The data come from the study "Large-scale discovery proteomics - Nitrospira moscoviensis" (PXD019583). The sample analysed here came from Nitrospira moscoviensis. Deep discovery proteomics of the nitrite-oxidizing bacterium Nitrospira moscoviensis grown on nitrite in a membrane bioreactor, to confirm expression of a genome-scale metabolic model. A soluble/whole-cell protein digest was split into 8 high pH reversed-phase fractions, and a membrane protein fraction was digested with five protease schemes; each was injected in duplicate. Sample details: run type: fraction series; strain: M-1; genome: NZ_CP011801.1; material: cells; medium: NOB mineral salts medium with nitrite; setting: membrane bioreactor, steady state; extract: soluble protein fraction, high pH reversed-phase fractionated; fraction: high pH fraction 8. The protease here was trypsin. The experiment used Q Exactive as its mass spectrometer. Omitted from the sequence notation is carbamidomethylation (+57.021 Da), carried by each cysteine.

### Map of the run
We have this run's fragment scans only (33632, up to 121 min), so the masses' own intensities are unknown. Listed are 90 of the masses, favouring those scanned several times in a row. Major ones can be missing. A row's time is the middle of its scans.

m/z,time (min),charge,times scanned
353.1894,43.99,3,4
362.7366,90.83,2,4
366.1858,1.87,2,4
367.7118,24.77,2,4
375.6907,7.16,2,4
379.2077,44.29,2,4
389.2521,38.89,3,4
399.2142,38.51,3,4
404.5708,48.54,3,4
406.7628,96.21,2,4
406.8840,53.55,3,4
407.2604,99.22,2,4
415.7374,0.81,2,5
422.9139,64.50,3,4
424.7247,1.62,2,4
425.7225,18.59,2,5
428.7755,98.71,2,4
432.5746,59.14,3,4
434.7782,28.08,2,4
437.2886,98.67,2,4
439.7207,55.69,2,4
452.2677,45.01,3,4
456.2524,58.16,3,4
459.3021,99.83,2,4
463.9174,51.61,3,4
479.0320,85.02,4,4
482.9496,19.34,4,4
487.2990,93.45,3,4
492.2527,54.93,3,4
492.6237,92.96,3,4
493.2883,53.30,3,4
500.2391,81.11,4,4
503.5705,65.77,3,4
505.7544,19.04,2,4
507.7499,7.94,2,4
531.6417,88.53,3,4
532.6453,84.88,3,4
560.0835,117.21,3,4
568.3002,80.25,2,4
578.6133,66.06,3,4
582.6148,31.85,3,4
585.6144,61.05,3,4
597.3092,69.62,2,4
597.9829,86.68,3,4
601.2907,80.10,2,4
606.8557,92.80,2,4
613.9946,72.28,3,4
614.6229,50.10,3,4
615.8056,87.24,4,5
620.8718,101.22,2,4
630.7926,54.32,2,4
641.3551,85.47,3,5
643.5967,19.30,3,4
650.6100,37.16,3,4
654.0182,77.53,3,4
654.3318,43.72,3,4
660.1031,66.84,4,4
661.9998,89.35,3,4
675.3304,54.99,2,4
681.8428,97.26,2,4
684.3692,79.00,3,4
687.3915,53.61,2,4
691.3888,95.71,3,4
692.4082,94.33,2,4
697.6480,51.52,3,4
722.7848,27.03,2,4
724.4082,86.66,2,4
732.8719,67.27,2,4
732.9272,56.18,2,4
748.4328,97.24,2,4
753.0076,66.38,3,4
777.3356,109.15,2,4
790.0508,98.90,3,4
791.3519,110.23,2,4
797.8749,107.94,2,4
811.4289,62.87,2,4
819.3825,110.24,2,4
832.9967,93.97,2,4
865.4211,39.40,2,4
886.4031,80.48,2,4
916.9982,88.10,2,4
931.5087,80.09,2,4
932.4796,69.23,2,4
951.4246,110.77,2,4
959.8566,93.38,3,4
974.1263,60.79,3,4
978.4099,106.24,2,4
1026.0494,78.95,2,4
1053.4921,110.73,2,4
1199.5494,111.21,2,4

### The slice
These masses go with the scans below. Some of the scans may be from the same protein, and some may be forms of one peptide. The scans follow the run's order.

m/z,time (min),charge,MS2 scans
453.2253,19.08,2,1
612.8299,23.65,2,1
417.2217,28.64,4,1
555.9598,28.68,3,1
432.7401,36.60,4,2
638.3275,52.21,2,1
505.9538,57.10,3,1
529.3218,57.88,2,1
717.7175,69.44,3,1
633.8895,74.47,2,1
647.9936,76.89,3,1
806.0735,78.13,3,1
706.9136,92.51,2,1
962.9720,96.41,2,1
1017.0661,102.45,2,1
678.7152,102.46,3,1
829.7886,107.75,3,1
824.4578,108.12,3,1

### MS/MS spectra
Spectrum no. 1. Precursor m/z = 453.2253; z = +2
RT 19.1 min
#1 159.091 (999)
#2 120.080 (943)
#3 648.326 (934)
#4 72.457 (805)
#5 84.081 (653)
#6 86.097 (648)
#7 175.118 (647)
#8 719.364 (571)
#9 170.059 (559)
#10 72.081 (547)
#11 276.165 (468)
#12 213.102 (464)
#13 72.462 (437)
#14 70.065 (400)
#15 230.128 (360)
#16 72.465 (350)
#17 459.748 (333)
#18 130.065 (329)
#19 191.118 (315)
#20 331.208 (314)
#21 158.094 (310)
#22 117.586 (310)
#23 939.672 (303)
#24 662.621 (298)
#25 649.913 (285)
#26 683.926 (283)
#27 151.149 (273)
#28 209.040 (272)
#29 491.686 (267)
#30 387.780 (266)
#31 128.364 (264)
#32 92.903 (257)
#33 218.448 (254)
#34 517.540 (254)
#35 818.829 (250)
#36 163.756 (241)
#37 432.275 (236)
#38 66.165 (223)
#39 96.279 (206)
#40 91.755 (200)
Peak identities: 158.094 is y1-NH3, 159.091 is W immonium, 175.118 is y1, 230.128 is a2, 276.165 is y2, 648.326 is y6, 719.364 is y7
Candidates:
1. WAATAETR | 98%

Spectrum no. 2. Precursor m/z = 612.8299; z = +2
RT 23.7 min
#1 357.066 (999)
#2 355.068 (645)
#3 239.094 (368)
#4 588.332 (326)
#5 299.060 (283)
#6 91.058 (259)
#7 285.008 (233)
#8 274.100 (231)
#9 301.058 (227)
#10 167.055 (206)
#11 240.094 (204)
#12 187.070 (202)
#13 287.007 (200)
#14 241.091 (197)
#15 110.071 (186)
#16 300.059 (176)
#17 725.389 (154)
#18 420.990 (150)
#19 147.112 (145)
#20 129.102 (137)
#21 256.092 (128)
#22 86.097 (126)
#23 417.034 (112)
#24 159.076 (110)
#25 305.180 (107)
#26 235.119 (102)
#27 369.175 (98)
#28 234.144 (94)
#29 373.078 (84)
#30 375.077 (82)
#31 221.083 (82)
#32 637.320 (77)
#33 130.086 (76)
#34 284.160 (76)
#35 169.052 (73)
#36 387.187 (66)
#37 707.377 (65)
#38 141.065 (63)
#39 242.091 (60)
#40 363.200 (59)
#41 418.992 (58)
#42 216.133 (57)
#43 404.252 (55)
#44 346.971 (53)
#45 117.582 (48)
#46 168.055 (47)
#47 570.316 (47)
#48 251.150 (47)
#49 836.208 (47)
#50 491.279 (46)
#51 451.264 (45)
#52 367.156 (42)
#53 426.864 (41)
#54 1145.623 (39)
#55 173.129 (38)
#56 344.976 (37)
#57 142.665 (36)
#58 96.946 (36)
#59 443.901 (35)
Peak identities: 86.097 is L/I immonium, 110.071 is H immonium, 129.102 is y1-H2O, 130.086 is y1-NH3, 147.112 is y1, 159.076 is a2, 187.070 is b2, 216.133 is y2-H2O, 234.144 is y2, 256.092 is b3-H2O, 274.100 is b3, 284.160 is int. PSV, 305.180 is y3, 363.200 is y7^2, 369.175 is b4-H2O, 387.187 is b4, 404.252 is y4, 451.264 is int. SLIH, 491.279 is y5, 570.316 is y6-H2O, 588.332 is y6, 637.320 is b6, 707.377 is y7-H2O, 725.389 is y7
Candidates:
1. GESLIHPSVASK | 99%

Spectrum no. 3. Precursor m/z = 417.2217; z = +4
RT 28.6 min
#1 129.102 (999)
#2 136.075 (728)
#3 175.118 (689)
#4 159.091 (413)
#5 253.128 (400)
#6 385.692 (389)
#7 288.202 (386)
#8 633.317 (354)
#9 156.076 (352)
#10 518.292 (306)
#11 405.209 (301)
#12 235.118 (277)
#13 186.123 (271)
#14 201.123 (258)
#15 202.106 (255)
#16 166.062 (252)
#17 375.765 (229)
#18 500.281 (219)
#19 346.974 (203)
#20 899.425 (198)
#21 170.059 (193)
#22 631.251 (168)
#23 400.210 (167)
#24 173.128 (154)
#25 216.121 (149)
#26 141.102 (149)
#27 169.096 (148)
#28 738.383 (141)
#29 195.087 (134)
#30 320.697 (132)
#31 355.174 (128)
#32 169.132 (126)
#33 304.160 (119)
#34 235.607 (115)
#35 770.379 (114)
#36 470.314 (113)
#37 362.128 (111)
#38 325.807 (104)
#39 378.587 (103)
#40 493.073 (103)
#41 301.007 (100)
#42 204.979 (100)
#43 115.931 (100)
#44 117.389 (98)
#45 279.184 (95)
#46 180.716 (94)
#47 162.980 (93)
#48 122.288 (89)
Peak identities: 159.091 is W immonium, 169.096 is b2-NH3, 175.118 is y1, 186.123 is b2, 304.160 is y2, 355.174 is int. PAW, 385.692 is y6^2, 405.209 is y3, 500.281 is y4-H2O, 518.292 is y4, 633.317 is y5, 770.379 is y6, 899.425 is y7
Candidates:
1. GKKPAWVEHDLTER | 99%

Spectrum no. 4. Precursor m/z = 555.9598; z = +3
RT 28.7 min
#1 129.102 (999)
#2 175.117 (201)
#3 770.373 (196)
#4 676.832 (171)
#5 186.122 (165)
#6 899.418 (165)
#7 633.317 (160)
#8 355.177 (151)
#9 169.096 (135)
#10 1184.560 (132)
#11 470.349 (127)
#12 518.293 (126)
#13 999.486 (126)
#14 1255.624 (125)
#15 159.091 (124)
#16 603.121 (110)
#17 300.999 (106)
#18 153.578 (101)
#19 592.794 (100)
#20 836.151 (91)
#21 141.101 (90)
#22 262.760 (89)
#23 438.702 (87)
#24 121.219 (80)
Same neutral mass as scan 3, at another charge and at about the same time. The peaks in common include scan 3's b2, y1, y4, y5, y6 and y7.
Peak identities: 159.091 is W immonium, 169.096 is b2-NH3, 175.117 is y1, 186.122 is b2, 355.177 is int. PAW, 518.293 is y4, 592.794 is y9^2, 633.317 is y5, 676.832 is y11^2, 770.373 is y6, 899.418 is y7, 1184.560 is y9, 1255.624 is y10
Candidates:
1. GKKPAWVEHDLTER | 99%

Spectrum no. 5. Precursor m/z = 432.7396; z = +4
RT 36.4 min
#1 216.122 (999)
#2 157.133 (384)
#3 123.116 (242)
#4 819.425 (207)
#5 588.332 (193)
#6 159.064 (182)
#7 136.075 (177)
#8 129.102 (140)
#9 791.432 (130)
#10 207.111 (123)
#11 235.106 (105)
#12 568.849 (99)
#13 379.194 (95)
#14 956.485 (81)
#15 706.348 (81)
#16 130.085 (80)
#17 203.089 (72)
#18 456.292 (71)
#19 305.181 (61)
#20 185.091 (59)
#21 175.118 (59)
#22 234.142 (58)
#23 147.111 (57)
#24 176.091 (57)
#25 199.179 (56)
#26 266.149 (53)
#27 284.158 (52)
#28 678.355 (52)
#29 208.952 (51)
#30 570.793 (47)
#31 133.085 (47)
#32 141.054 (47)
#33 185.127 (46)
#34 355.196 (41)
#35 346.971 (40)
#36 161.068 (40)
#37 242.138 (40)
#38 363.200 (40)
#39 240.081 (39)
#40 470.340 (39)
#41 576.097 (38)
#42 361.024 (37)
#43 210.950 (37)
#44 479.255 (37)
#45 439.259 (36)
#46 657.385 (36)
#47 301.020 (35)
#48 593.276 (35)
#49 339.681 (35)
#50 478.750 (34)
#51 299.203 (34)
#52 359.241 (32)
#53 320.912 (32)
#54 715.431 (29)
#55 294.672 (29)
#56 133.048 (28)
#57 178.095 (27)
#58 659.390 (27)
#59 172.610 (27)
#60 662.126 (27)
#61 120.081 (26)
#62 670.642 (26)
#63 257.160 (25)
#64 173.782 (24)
Relative to scan 2, this peptide measures about 503.28 Da heavier. Shared peaks include scan 2's y1, y2, y3, y6 and y7^2.
Peak identities: 129.102 is y1-H2O, 130.085 is y1-NH3, 136.075 is Y immonium, 147.111 is y1, 157.133 is a2, 185.127 is b2, 234.142 is y2, 266.149 is int. PSV-H2O, 284.158 is int. PSV, 294.672 is y6^2, 305.181 is y3, 355.196 is int. PSVA, 363.200 is y7^2, 588.332 is y6, 791.432 is b15^2
Candidates:
1. AIYRGESLIHPSVASK | 90%

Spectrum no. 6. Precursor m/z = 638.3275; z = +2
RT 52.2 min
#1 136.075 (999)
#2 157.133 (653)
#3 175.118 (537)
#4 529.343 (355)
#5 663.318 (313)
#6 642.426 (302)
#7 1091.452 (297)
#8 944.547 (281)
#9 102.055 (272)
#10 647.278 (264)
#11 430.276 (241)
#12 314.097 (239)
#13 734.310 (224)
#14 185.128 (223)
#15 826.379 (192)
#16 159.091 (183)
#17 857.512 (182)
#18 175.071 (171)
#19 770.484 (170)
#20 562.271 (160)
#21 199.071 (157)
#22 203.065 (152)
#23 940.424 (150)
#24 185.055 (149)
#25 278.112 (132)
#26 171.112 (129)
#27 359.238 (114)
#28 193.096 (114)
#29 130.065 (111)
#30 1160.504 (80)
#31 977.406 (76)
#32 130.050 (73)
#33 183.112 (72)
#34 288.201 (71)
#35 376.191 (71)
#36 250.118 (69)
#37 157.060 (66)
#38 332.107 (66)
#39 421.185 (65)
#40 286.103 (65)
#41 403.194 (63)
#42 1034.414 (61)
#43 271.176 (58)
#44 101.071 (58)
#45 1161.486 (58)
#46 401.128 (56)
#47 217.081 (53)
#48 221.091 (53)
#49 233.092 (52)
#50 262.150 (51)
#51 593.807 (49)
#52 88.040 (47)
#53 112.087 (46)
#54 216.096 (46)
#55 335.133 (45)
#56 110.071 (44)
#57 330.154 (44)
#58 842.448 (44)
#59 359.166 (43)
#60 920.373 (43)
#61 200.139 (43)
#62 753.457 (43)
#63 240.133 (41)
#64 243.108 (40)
Peak identities: 88.040 is a1, 101.071 is Q immonium, 102.055 is E immonium, 112.087 is R-NH3 immonium, 175.071 is a2, 175.118 is y1, 185.055 is b2-H2O, 203.065 is b2, 271.176 is y2-NH3, 288.201 is y2, 314.097 is b3-H2O, 332.107 is b3, 359.238 is y3, 401.128 is b4-H2O, 430.276 is y4, 529.343 is y5, 642.426 is y6, 753.457 is y7-NH3, 770.484 is y7, 857.512 is y8, 944.547 is y9
Candidates:
1. DSESSQIVAAIR | 99%
Another precursor seems to contribute: LGYNYTWNSR [z=2] - 171.112 is b2, 262.150 is y2, 376.191 is y3, 562.271 is y4, 663.318 is y5, 826.379 is y6, 940.424 is y7, 1160.504 is y9

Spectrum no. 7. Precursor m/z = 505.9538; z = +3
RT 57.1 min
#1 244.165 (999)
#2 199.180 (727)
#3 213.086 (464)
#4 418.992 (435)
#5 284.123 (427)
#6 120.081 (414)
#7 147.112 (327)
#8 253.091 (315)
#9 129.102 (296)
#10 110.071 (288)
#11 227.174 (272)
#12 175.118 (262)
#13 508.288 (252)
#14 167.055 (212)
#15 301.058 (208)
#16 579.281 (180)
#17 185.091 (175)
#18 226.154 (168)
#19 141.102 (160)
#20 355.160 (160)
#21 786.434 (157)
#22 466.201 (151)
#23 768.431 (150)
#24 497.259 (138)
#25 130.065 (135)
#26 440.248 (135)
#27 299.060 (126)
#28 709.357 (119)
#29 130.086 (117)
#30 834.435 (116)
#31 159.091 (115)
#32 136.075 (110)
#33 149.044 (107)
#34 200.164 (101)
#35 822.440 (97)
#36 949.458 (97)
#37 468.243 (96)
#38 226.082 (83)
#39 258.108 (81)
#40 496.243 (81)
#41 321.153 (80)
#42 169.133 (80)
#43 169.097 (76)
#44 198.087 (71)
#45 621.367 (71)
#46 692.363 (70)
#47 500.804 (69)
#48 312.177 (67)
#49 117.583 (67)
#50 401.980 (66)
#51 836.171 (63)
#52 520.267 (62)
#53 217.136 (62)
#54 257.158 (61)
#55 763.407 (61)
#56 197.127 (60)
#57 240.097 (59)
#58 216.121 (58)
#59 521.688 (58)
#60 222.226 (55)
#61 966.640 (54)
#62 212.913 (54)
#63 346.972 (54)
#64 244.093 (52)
Peak identities: 110.071 is H immonium, 129.102 is y1-H2O, 130.086 is y1-NH3, 147.112 is y1, 199.180 is a2, 226.154 is y2-H2O, 227.174 is b2, 244.165 is y2, 258.108 is int. DAA, 284.123 is int. PDA, 355.160 is int. PDAA, 466.201 is int. NVHD, 468.243 is int. PDAAL, 496.243 is y4, 709.357 is y6, 822.440 is y7
Candidates:
1. ILPDAALLNVHDPK | 90%

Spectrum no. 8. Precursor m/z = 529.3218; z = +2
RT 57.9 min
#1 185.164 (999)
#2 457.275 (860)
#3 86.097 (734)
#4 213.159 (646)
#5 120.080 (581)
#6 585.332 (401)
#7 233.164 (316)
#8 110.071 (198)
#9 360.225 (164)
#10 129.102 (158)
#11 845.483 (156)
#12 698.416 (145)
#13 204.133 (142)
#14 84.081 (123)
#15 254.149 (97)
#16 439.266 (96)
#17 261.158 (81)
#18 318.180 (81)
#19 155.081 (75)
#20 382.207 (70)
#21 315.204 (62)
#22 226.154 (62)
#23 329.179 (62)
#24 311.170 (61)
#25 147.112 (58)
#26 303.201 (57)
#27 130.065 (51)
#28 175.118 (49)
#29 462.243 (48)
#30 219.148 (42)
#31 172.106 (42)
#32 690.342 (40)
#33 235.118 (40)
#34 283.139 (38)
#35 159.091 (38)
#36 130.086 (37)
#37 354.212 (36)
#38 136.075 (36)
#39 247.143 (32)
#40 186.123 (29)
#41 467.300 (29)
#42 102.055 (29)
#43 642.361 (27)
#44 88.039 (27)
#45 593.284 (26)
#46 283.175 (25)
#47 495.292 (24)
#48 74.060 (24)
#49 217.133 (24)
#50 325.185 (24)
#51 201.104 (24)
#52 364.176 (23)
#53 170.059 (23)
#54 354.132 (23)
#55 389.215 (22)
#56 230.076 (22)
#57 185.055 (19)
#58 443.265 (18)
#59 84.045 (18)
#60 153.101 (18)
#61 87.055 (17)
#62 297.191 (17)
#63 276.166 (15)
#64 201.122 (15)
Peak identities: 84.081 is K-NH3 immonium, 86.097 is L/I immonium, 120.080 is F immonium, 129.102 is y1-H2O, 130.086 is y1-NH3, 147.112 is y1, 155.081 is int. PG, 185.164 is a2, 186.123 is y2-H2O, 204.133 is y2, 213.159 is b2, 219.148 is int. VF-CO, 233.164 is int. FL-CO, 247.143 is int. VF, 254.149 is int. PGV, 261.158 is int. FL, 283.139 is int. GAPG, 303.201 is y3, 311.170 is int. PGVG, 318.180 is int. FLG, 325.185 is int. APGV, 360.225 is b3, 389.215 is int. FLGA, 457.275 is y5, 585.332 is y7, 698.416 is b7, 845.483 is y9
Candidates:
1. LVFLGAPGVGK | 99%

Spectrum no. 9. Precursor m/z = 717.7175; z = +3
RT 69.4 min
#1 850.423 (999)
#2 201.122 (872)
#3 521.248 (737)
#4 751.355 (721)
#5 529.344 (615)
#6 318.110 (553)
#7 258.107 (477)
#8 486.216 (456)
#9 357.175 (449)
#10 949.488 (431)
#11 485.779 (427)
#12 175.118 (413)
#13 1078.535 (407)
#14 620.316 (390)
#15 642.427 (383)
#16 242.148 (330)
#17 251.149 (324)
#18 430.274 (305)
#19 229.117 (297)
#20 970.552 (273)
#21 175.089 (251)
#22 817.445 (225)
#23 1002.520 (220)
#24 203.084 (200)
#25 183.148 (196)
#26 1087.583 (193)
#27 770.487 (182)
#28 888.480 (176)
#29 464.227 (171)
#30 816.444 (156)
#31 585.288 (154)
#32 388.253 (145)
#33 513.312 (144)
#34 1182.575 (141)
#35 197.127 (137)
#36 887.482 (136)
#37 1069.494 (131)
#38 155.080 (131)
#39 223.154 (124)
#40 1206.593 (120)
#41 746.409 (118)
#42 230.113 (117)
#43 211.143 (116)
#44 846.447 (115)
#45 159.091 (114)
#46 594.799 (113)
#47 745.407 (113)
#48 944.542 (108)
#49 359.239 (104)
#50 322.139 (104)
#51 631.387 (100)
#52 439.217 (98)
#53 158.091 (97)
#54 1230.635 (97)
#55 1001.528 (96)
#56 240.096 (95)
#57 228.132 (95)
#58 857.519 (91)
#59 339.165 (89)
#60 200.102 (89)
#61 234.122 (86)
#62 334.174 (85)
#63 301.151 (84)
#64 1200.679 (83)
Peak identities: 158.091 is y1-NH3, 175.118 is y1, 200.102 is b3, 301.151 is b4, 359.239 is y3, 430.274 is y4, 529.344 is y5, 594.799 is b12-H2O^2, 642.427 is y6, 770.487 is y7, 857.519 is y8, 888.480 is y16-NH3^2, 944.542 is y9, 1206.593 is b12
Candidates:
1. AGATGYLLKDSESSQIVAAIR isolated at M+1 | 99%

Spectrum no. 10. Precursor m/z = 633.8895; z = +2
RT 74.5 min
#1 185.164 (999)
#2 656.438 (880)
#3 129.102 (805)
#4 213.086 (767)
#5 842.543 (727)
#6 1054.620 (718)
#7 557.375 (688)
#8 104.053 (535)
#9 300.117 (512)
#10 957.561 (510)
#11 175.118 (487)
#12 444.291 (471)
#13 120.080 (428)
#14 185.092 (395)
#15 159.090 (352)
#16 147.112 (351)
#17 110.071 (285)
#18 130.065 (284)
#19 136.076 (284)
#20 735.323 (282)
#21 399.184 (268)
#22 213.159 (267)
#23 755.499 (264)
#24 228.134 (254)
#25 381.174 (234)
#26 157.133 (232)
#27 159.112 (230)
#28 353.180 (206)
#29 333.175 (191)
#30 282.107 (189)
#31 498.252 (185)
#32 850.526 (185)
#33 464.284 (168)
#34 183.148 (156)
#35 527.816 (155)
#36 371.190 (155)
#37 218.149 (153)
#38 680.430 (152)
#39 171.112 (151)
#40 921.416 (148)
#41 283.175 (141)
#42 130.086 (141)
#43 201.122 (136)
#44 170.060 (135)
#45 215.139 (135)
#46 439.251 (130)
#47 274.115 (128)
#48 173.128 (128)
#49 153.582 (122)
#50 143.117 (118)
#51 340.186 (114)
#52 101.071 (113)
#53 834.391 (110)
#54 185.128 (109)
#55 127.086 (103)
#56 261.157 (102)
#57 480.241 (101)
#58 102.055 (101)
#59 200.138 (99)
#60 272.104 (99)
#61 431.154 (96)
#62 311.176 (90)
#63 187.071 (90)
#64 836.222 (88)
Peak identities: 175.118 is y1, 185.164 is a2, 213.159 is b2, 282.107 is int. PDS-H2O, 300.117 is int. PDS, 399.184 is int. VPDS, 444.291 is y4, 498.252 is int. PDSVV, 527.816 is y10^2, 557.375 is y5, 656.438 is y6, 842.543 is y8, 957.561 is y9, 1054.620 is y10
Candidates:
1. LVPDSVVIGLVR | 99%

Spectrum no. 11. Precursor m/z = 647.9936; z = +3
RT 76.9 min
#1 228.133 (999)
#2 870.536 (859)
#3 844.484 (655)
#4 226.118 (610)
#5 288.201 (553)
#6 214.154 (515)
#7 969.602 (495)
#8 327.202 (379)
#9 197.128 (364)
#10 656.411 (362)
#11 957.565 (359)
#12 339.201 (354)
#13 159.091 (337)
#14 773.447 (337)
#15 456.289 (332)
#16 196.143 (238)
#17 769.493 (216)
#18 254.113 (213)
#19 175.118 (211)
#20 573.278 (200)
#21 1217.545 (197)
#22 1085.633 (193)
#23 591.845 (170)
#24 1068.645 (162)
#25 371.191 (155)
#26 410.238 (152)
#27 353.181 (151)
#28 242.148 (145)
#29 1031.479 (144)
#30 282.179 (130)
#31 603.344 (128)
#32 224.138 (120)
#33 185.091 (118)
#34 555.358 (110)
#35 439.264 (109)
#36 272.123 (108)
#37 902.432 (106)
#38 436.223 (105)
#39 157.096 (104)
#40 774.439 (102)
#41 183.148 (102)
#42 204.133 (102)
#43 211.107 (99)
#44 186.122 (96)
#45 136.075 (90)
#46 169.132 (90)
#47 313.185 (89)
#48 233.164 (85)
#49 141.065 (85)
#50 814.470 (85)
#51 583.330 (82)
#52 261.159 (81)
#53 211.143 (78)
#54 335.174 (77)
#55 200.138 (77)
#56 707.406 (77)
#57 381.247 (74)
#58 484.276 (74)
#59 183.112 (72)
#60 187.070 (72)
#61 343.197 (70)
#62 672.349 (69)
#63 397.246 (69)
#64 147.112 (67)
Peak identities: 147.112 is y1, 159.091 is W immonium, 186.122 is y2-H2O, 204.133 is y2, 214.154 is a2, 224.138 is b2-H2O, 242.148 is b2, 335.174 is y3, 339.201 is b3, 436.223 is y4, 573.278 is y5, 672.349 is y6, 707.406 is b7-H2O, 902.432 is y8, 1031.479 is y9, 1217.545 is y10
Candidates:
1. QLPSSVLWEETVHTMGK | 99%
Another precursor seems to contribute: LNVVTLTVPALR [z=2] - 175.118 is y1, 228.133 is b2, 288.201 is y2, 327.202 is b3, 456.289 is y4, 555.358 is y5, 769.493 is y7, 870.536 is y8, 969.602 is y9

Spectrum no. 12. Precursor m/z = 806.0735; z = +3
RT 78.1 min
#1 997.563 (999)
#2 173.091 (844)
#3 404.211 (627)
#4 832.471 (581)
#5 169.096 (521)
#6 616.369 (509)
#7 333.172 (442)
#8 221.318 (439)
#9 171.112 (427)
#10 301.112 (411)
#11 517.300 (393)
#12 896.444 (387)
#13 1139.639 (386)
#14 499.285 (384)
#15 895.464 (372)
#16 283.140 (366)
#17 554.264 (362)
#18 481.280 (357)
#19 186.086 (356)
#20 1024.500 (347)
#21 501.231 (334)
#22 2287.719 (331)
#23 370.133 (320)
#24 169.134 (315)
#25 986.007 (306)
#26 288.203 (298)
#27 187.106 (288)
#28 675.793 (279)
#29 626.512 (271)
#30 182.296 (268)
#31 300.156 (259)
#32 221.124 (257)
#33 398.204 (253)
Peak identities: 173.091 is a2, 283.140 is int. PGQ, 333.172 is y3, 404.211 is y4, 499.285 is y10^2, 517.300 is y5, 616.369 is y6, 997.563 is y10
Candidates:
1. EASADGIVAAANFNSPGQVVIAGEK isolated at M+1 | 60%

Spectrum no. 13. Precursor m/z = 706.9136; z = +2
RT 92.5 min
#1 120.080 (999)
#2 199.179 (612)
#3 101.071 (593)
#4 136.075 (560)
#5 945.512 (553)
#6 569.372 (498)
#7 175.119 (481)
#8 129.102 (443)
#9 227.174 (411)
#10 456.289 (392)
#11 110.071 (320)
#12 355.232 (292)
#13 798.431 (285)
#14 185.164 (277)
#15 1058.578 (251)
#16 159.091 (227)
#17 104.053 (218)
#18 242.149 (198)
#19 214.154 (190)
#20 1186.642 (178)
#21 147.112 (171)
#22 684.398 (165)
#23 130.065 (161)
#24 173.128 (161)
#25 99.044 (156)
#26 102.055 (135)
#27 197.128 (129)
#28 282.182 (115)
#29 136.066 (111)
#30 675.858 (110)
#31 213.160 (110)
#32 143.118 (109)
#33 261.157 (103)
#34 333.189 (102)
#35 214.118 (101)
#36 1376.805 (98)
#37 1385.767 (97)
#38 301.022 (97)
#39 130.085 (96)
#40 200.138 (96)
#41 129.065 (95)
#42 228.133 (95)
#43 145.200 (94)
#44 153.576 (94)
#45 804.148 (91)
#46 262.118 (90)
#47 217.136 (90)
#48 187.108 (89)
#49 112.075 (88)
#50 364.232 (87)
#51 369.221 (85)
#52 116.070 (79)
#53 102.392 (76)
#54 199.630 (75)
Peak identities: 101.071 is Q immonium, 120.080 is F immonium, 175.119 is y1, 199.179 is a2, 227.174 is b2, 282.182 is int. PIA, 355.232 is b3, 456.289 is y4, 569.372 is y5, 684.398 is y6, 798.431 is y7, 945.512 is y8, 1186.642 is y10
Candidates:
1. LLQLFNDLPIAR | 99%

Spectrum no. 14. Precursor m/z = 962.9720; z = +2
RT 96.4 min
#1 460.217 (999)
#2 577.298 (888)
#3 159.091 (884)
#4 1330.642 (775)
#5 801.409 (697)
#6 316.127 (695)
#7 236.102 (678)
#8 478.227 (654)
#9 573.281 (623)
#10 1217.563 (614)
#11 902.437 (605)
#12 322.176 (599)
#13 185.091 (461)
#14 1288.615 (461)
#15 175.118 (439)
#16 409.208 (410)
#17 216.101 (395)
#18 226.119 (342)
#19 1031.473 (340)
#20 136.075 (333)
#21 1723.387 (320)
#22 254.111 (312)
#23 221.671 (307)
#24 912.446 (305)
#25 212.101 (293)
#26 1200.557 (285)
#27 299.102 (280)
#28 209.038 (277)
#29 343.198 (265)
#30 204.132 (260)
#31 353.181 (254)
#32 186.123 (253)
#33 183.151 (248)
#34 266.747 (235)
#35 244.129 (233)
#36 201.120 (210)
Against scan 11, the neutral mass is about 17.03 Da lighter. Shared peaks include scan 11's y2, y5, y8, y9 and y10. Moved by the same mass: that scan's b3 to 322.176.
Peak identities: 159.091 is W immonium, 185.091 is int. PS, 186.123 is y2-H2O, 204.132 is y2, 316.127 is int. WE, 322.176 is b3, 409.208 is b4, 478.227 is b5-H2O, 573.281 is y5, 577.298 is b6-H2O, 902.437 is y8, 1031.473 is y9, 1217.563 is y10, 1330.642 is y11
Candidates:
1. (pyro)-QLPSSVLWEETVHTMGK | 99%

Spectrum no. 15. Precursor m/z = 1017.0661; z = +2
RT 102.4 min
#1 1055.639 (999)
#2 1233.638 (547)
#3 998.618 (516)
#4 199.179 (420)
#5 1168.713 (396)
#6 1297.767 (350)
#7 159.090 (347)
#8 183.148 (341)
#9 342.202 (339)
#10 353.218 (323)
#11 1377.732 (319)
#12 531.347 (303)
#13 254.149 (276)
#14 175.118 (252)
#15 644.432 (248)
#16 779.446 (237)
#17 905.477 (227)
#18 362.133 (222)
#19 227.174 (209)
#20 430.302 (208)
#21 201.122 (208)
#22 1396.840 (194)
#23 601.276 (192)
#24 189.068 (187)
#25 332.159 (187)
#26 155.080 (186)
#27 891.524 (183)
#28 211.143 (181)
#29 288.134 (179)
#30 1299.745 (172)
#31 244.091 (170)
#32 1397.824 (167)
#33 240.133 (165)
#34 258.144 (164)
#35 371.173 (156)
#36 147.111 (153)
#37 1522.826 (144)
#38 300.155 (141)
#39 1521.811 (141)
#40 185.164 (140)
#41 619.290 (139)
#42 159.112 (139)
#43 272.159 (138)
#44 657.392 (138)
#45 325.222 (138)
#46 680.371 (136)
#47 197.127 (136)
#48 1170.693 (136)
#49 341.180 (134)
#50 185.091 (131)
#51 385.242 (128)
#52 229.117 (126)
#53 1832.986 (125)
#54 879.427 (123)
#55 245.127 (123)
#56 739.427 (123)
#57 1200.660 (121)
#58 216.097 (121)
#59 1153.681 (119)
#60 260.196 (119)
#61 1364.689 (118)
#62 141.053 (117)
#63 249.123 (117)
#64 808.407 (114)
Peak identities: 147.111 is y1, 189.068 is b2, 240.133 is int. GVT-H2O, 254.149 is int. LTG-H2O, 258.144 is int. GVT, 260.196 is y2, 272.159 is int. LTG, 288.134 is b3, 300.155 is int. EIG, 342.202 is int. VEI, 371.173 is b4-H2O, 385.242 is int. LTGL, 430.302 is y4, 531.347 is y5, 619.290 is b6-H2O, 644.432 is y6, 998.618 is y10, 1055.639 is y11, 1168.713 is y12, 1297.767 is y13, 1396.840 is y14
Candidates:
1. MGVTTFVEIGPGTVLTGLIK | 99%

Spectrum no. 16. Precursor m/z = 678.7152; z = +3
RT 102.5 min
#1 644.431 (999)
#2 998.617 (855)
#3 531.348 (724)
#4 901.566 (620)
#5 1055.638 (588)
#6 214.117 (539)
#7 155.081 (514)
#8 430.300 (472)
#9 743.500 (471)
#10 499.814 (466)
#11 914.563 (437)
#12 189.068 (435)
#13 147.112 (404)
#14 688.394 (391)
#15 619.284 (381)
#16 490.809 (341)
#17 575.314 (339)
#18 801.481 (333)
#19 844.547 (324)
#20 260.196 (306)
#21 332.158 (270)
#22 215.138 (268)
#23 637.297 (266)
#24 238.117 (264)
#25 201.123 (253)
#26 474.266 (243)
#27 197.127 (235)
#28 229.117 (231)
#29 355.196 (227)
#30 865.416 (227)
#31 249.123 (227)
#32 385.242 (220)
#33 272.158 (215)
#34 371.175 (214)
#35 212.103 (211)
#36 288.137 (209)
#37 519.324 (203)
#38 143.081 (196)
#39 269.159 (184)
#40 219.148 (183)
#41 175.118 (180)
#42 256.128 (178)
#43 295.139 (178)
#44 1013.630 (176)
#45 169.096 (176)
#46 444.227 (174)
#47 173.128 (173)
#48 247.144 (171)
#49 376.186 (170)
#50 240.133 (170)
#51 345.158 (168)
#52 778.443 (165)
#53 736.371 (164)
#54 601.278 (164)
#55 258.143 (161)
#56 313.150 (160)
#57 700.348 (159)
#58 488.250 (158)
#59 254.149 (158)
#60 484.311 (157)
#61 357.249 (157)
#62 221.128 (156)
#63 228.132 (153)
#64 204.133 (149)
Peak identities: 147.112 is y1, 155.081 is int. GP, 173.128 is int. VT-CO, 189.068 is b2, 197.127 is int. LT-H2O, 201.123 is int. VT, 212.103 is int. GPG, 215.138 is int. LT, 219.148 is int. FV-CO, 221.128 is int. TF-CO, 229.117 is int. VE, 238.117 is int. PGT-H2O, 240.133 is int. GVT-H2O, 247.144 is int. FV, 249.123 is int. TF, 254.149 is int. LTG-H2O, 256.128 is int. PGT, 258.143 is int. GVT, 260.196 is y2, 272.158 is int. LTG, 288.137 is b3, 313.150 is int. GPGT, 355.196 is int. PGTV, 371.175 is b4-H2O, 376.186 is int. FVE, 385.242 is int. LTGL, 430.300 is y4, 490.809 is y10-H2O^2, 499.814 is y10^2, 519.324 is y11-H2O^2, 531.348 is y5, 619.284 is b6-H2O, 637.297 is b6, 644.431 is y6, 736.371 is b7, 743.500 is y7, 844.547 is y8, 865.416 is b8, 901.566 is y9, 998.617 is y10, 1055.638 is y11
Candidates:
1. MGVTTFVEIGPGTVLTGLIK isolated at M+1 | 99%

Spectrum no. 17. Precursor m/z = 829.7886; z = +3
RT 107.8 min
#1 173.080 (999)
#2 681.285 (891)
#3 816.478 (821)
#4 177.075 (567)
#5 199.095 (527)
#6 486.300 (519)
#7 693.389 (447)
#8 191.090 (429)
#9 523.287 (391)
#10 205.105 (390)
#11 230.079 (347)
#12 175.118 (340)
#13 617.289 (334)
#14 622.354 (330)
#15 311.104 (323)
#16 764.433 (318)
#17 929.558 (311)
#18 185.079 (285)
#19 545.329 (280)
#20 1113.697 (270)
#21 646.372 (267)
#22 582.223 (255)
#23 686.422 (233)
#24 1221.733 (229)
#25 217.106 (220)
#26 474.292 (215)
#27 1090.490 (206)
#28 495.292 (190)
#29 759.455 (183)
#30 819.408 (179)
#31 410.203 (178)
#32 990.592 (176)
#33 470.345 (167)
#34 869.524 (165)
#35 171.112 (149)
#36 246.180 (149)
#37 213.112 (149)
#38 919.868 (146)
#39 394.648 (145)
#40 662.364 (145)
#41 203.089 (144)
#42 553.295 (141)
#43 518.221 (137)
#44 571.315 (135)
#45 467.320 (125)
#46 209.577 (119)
Peak identities: 246.180 is y2, 311.104 is b2, 410.203 is int. PPGTG, 474.292 is y4, 518.221 is b5-CH4SO, 523.287 is int. PPGTGL, 545.329 is y5, 582.223 is b5, 617.289 is b6-CH4SO, 646.372 is y6, 681.285 is b6, 759.455 is y7, 816.478 is y8, 929.558 is y9, 1090.490 is b11, 1113.697 is y11
Candidates:
1. YM(ox)AEAVPPGTGLVAALLGLTADIVK isolated at M+1 | 99%

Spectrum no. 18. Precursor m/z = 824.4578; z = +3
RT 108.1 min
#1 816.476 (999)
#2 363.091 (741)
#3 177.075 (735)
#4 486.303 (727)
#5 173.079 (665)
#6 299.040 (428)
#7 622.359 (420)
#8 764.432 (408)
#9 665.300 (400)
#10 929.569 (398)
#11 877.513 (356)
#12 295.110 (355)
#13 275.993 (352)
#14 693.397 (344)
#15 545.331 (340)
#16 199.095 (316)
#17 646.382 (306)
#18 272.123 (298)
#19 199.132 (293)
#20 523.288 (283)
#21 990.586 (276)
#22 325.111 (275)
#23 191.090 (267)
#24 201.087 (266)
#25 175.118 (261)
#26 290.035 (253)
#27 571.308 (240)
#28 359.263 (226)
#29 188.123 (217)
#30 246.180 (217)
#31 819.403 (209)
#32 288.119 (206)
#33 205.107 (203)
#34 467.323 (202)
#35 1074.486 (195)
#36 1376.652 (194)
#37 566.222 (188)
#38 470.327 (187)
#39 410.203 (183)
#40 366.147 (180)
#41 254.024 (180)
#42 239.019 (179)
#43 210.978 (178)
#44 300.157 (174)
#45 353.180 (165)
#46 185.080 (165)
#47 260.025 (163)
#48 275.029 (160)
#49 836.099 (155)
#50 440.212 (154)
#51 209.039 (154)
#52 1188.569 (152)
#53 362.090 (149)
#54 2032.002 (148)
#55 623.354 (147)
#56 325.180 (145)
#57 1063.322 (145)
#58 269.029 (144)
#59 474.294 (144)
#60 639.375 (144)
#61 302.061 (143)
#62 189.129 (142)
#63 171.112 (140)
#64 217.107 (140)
Peak identities: 246.180 is y2, 272.123 is int. AEA, 288.119 is int. TAD, 295.110 is b2, 353.180 is int. PPGT, 359.263 is y3, 366.147 is b3, 410.203 is int. PPGTG, 474.294 is y4, 523.288 is int. PPGTGL, 545.331 is y5, 566.222 is b5, 646.382 is y6, 665.300 is b6, 816.476 is y8, 929.569 is y9, 1074.486 is b11
Candidates:
1. YMAEAVPPGTGLVAALLGLTADIVK isolated at M+1 | 99%

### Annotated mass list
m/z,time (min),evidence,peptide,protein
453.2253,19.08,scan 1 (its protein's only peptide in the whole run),WAATAETR,tilS (rests on one peptide)
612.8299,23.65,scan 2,GESLIHPSVASK,liaR
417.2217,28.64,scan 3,GKKPAWVEHDLTER,liaR
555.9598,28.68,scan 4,GKKPAWVEHDLTER,liaR
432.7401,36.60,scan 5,AIYRGESLIHPSVASK,liaR
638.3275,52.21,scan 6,DSESSQIVAAIR,liaR
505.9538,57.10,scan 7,ILPDAALLNVHDPK,fabD
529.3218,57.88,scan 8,LVFLGAPGVGK,adk
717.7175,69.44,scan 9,AGATGYLLKDSESSQIVAAIR isolated at M+1,liaR
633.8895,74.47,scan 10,LVPDSVVIGLVR,adk
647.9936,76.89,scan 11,QLPSSVLWEETVHTMGK,fabD
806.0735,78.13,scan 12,EASADGIVAAANFNSPGQVVIAGEK isolated at M+1 (uncertain),"fabD, if the peptide is right"
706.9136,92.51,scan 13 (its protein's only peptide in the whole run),LLQLFNDLPIAR,histidine kinase (A0A0K2GFK1) (rests on one peptide)
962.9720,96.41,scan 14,(pyro)-QLPSSVLWEETVHTMGK,fabD
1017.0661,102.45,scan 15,MGVTTFVEIGPGTVLTGLIK,fabD
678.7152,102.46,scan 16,MGVTTFVEIGPGTVLTGLIK isolated at M+1,fabD
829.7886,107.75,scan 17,YM(ox)AEAVPPGTGLVAALLGLTADIVK isolated at M+1,fabD
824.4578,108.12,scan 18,YMAEAVPPGTGLVAALLGLTADIVK isolated at M+1,fabD

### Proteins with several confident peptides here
- Scans 2, 3, 4, 5, 6 and 9: 5 peptides of Transcriptional regulatory protein LiaR (liaR, A0A0K2G7I0). These scans cover residues 98-134 and 147-160 of its 223 residues.
- Scans 7, 11, 14, 15, 16, 17 and 18: 4 peptides of Malonyl CoA-acyl carrier protein transacylase (fabD, A0A0K2G8B4). These scans cover residues 120-144, 250-286 and 288-301 of its 316 residues. Scan 12 may belong here too.
- Scans 8 and 10: 2 peptides of Adenylate kinase (adk, A0A0K2G9N7). These scans cover residues 3-13 and 58-69 of its 218 residues.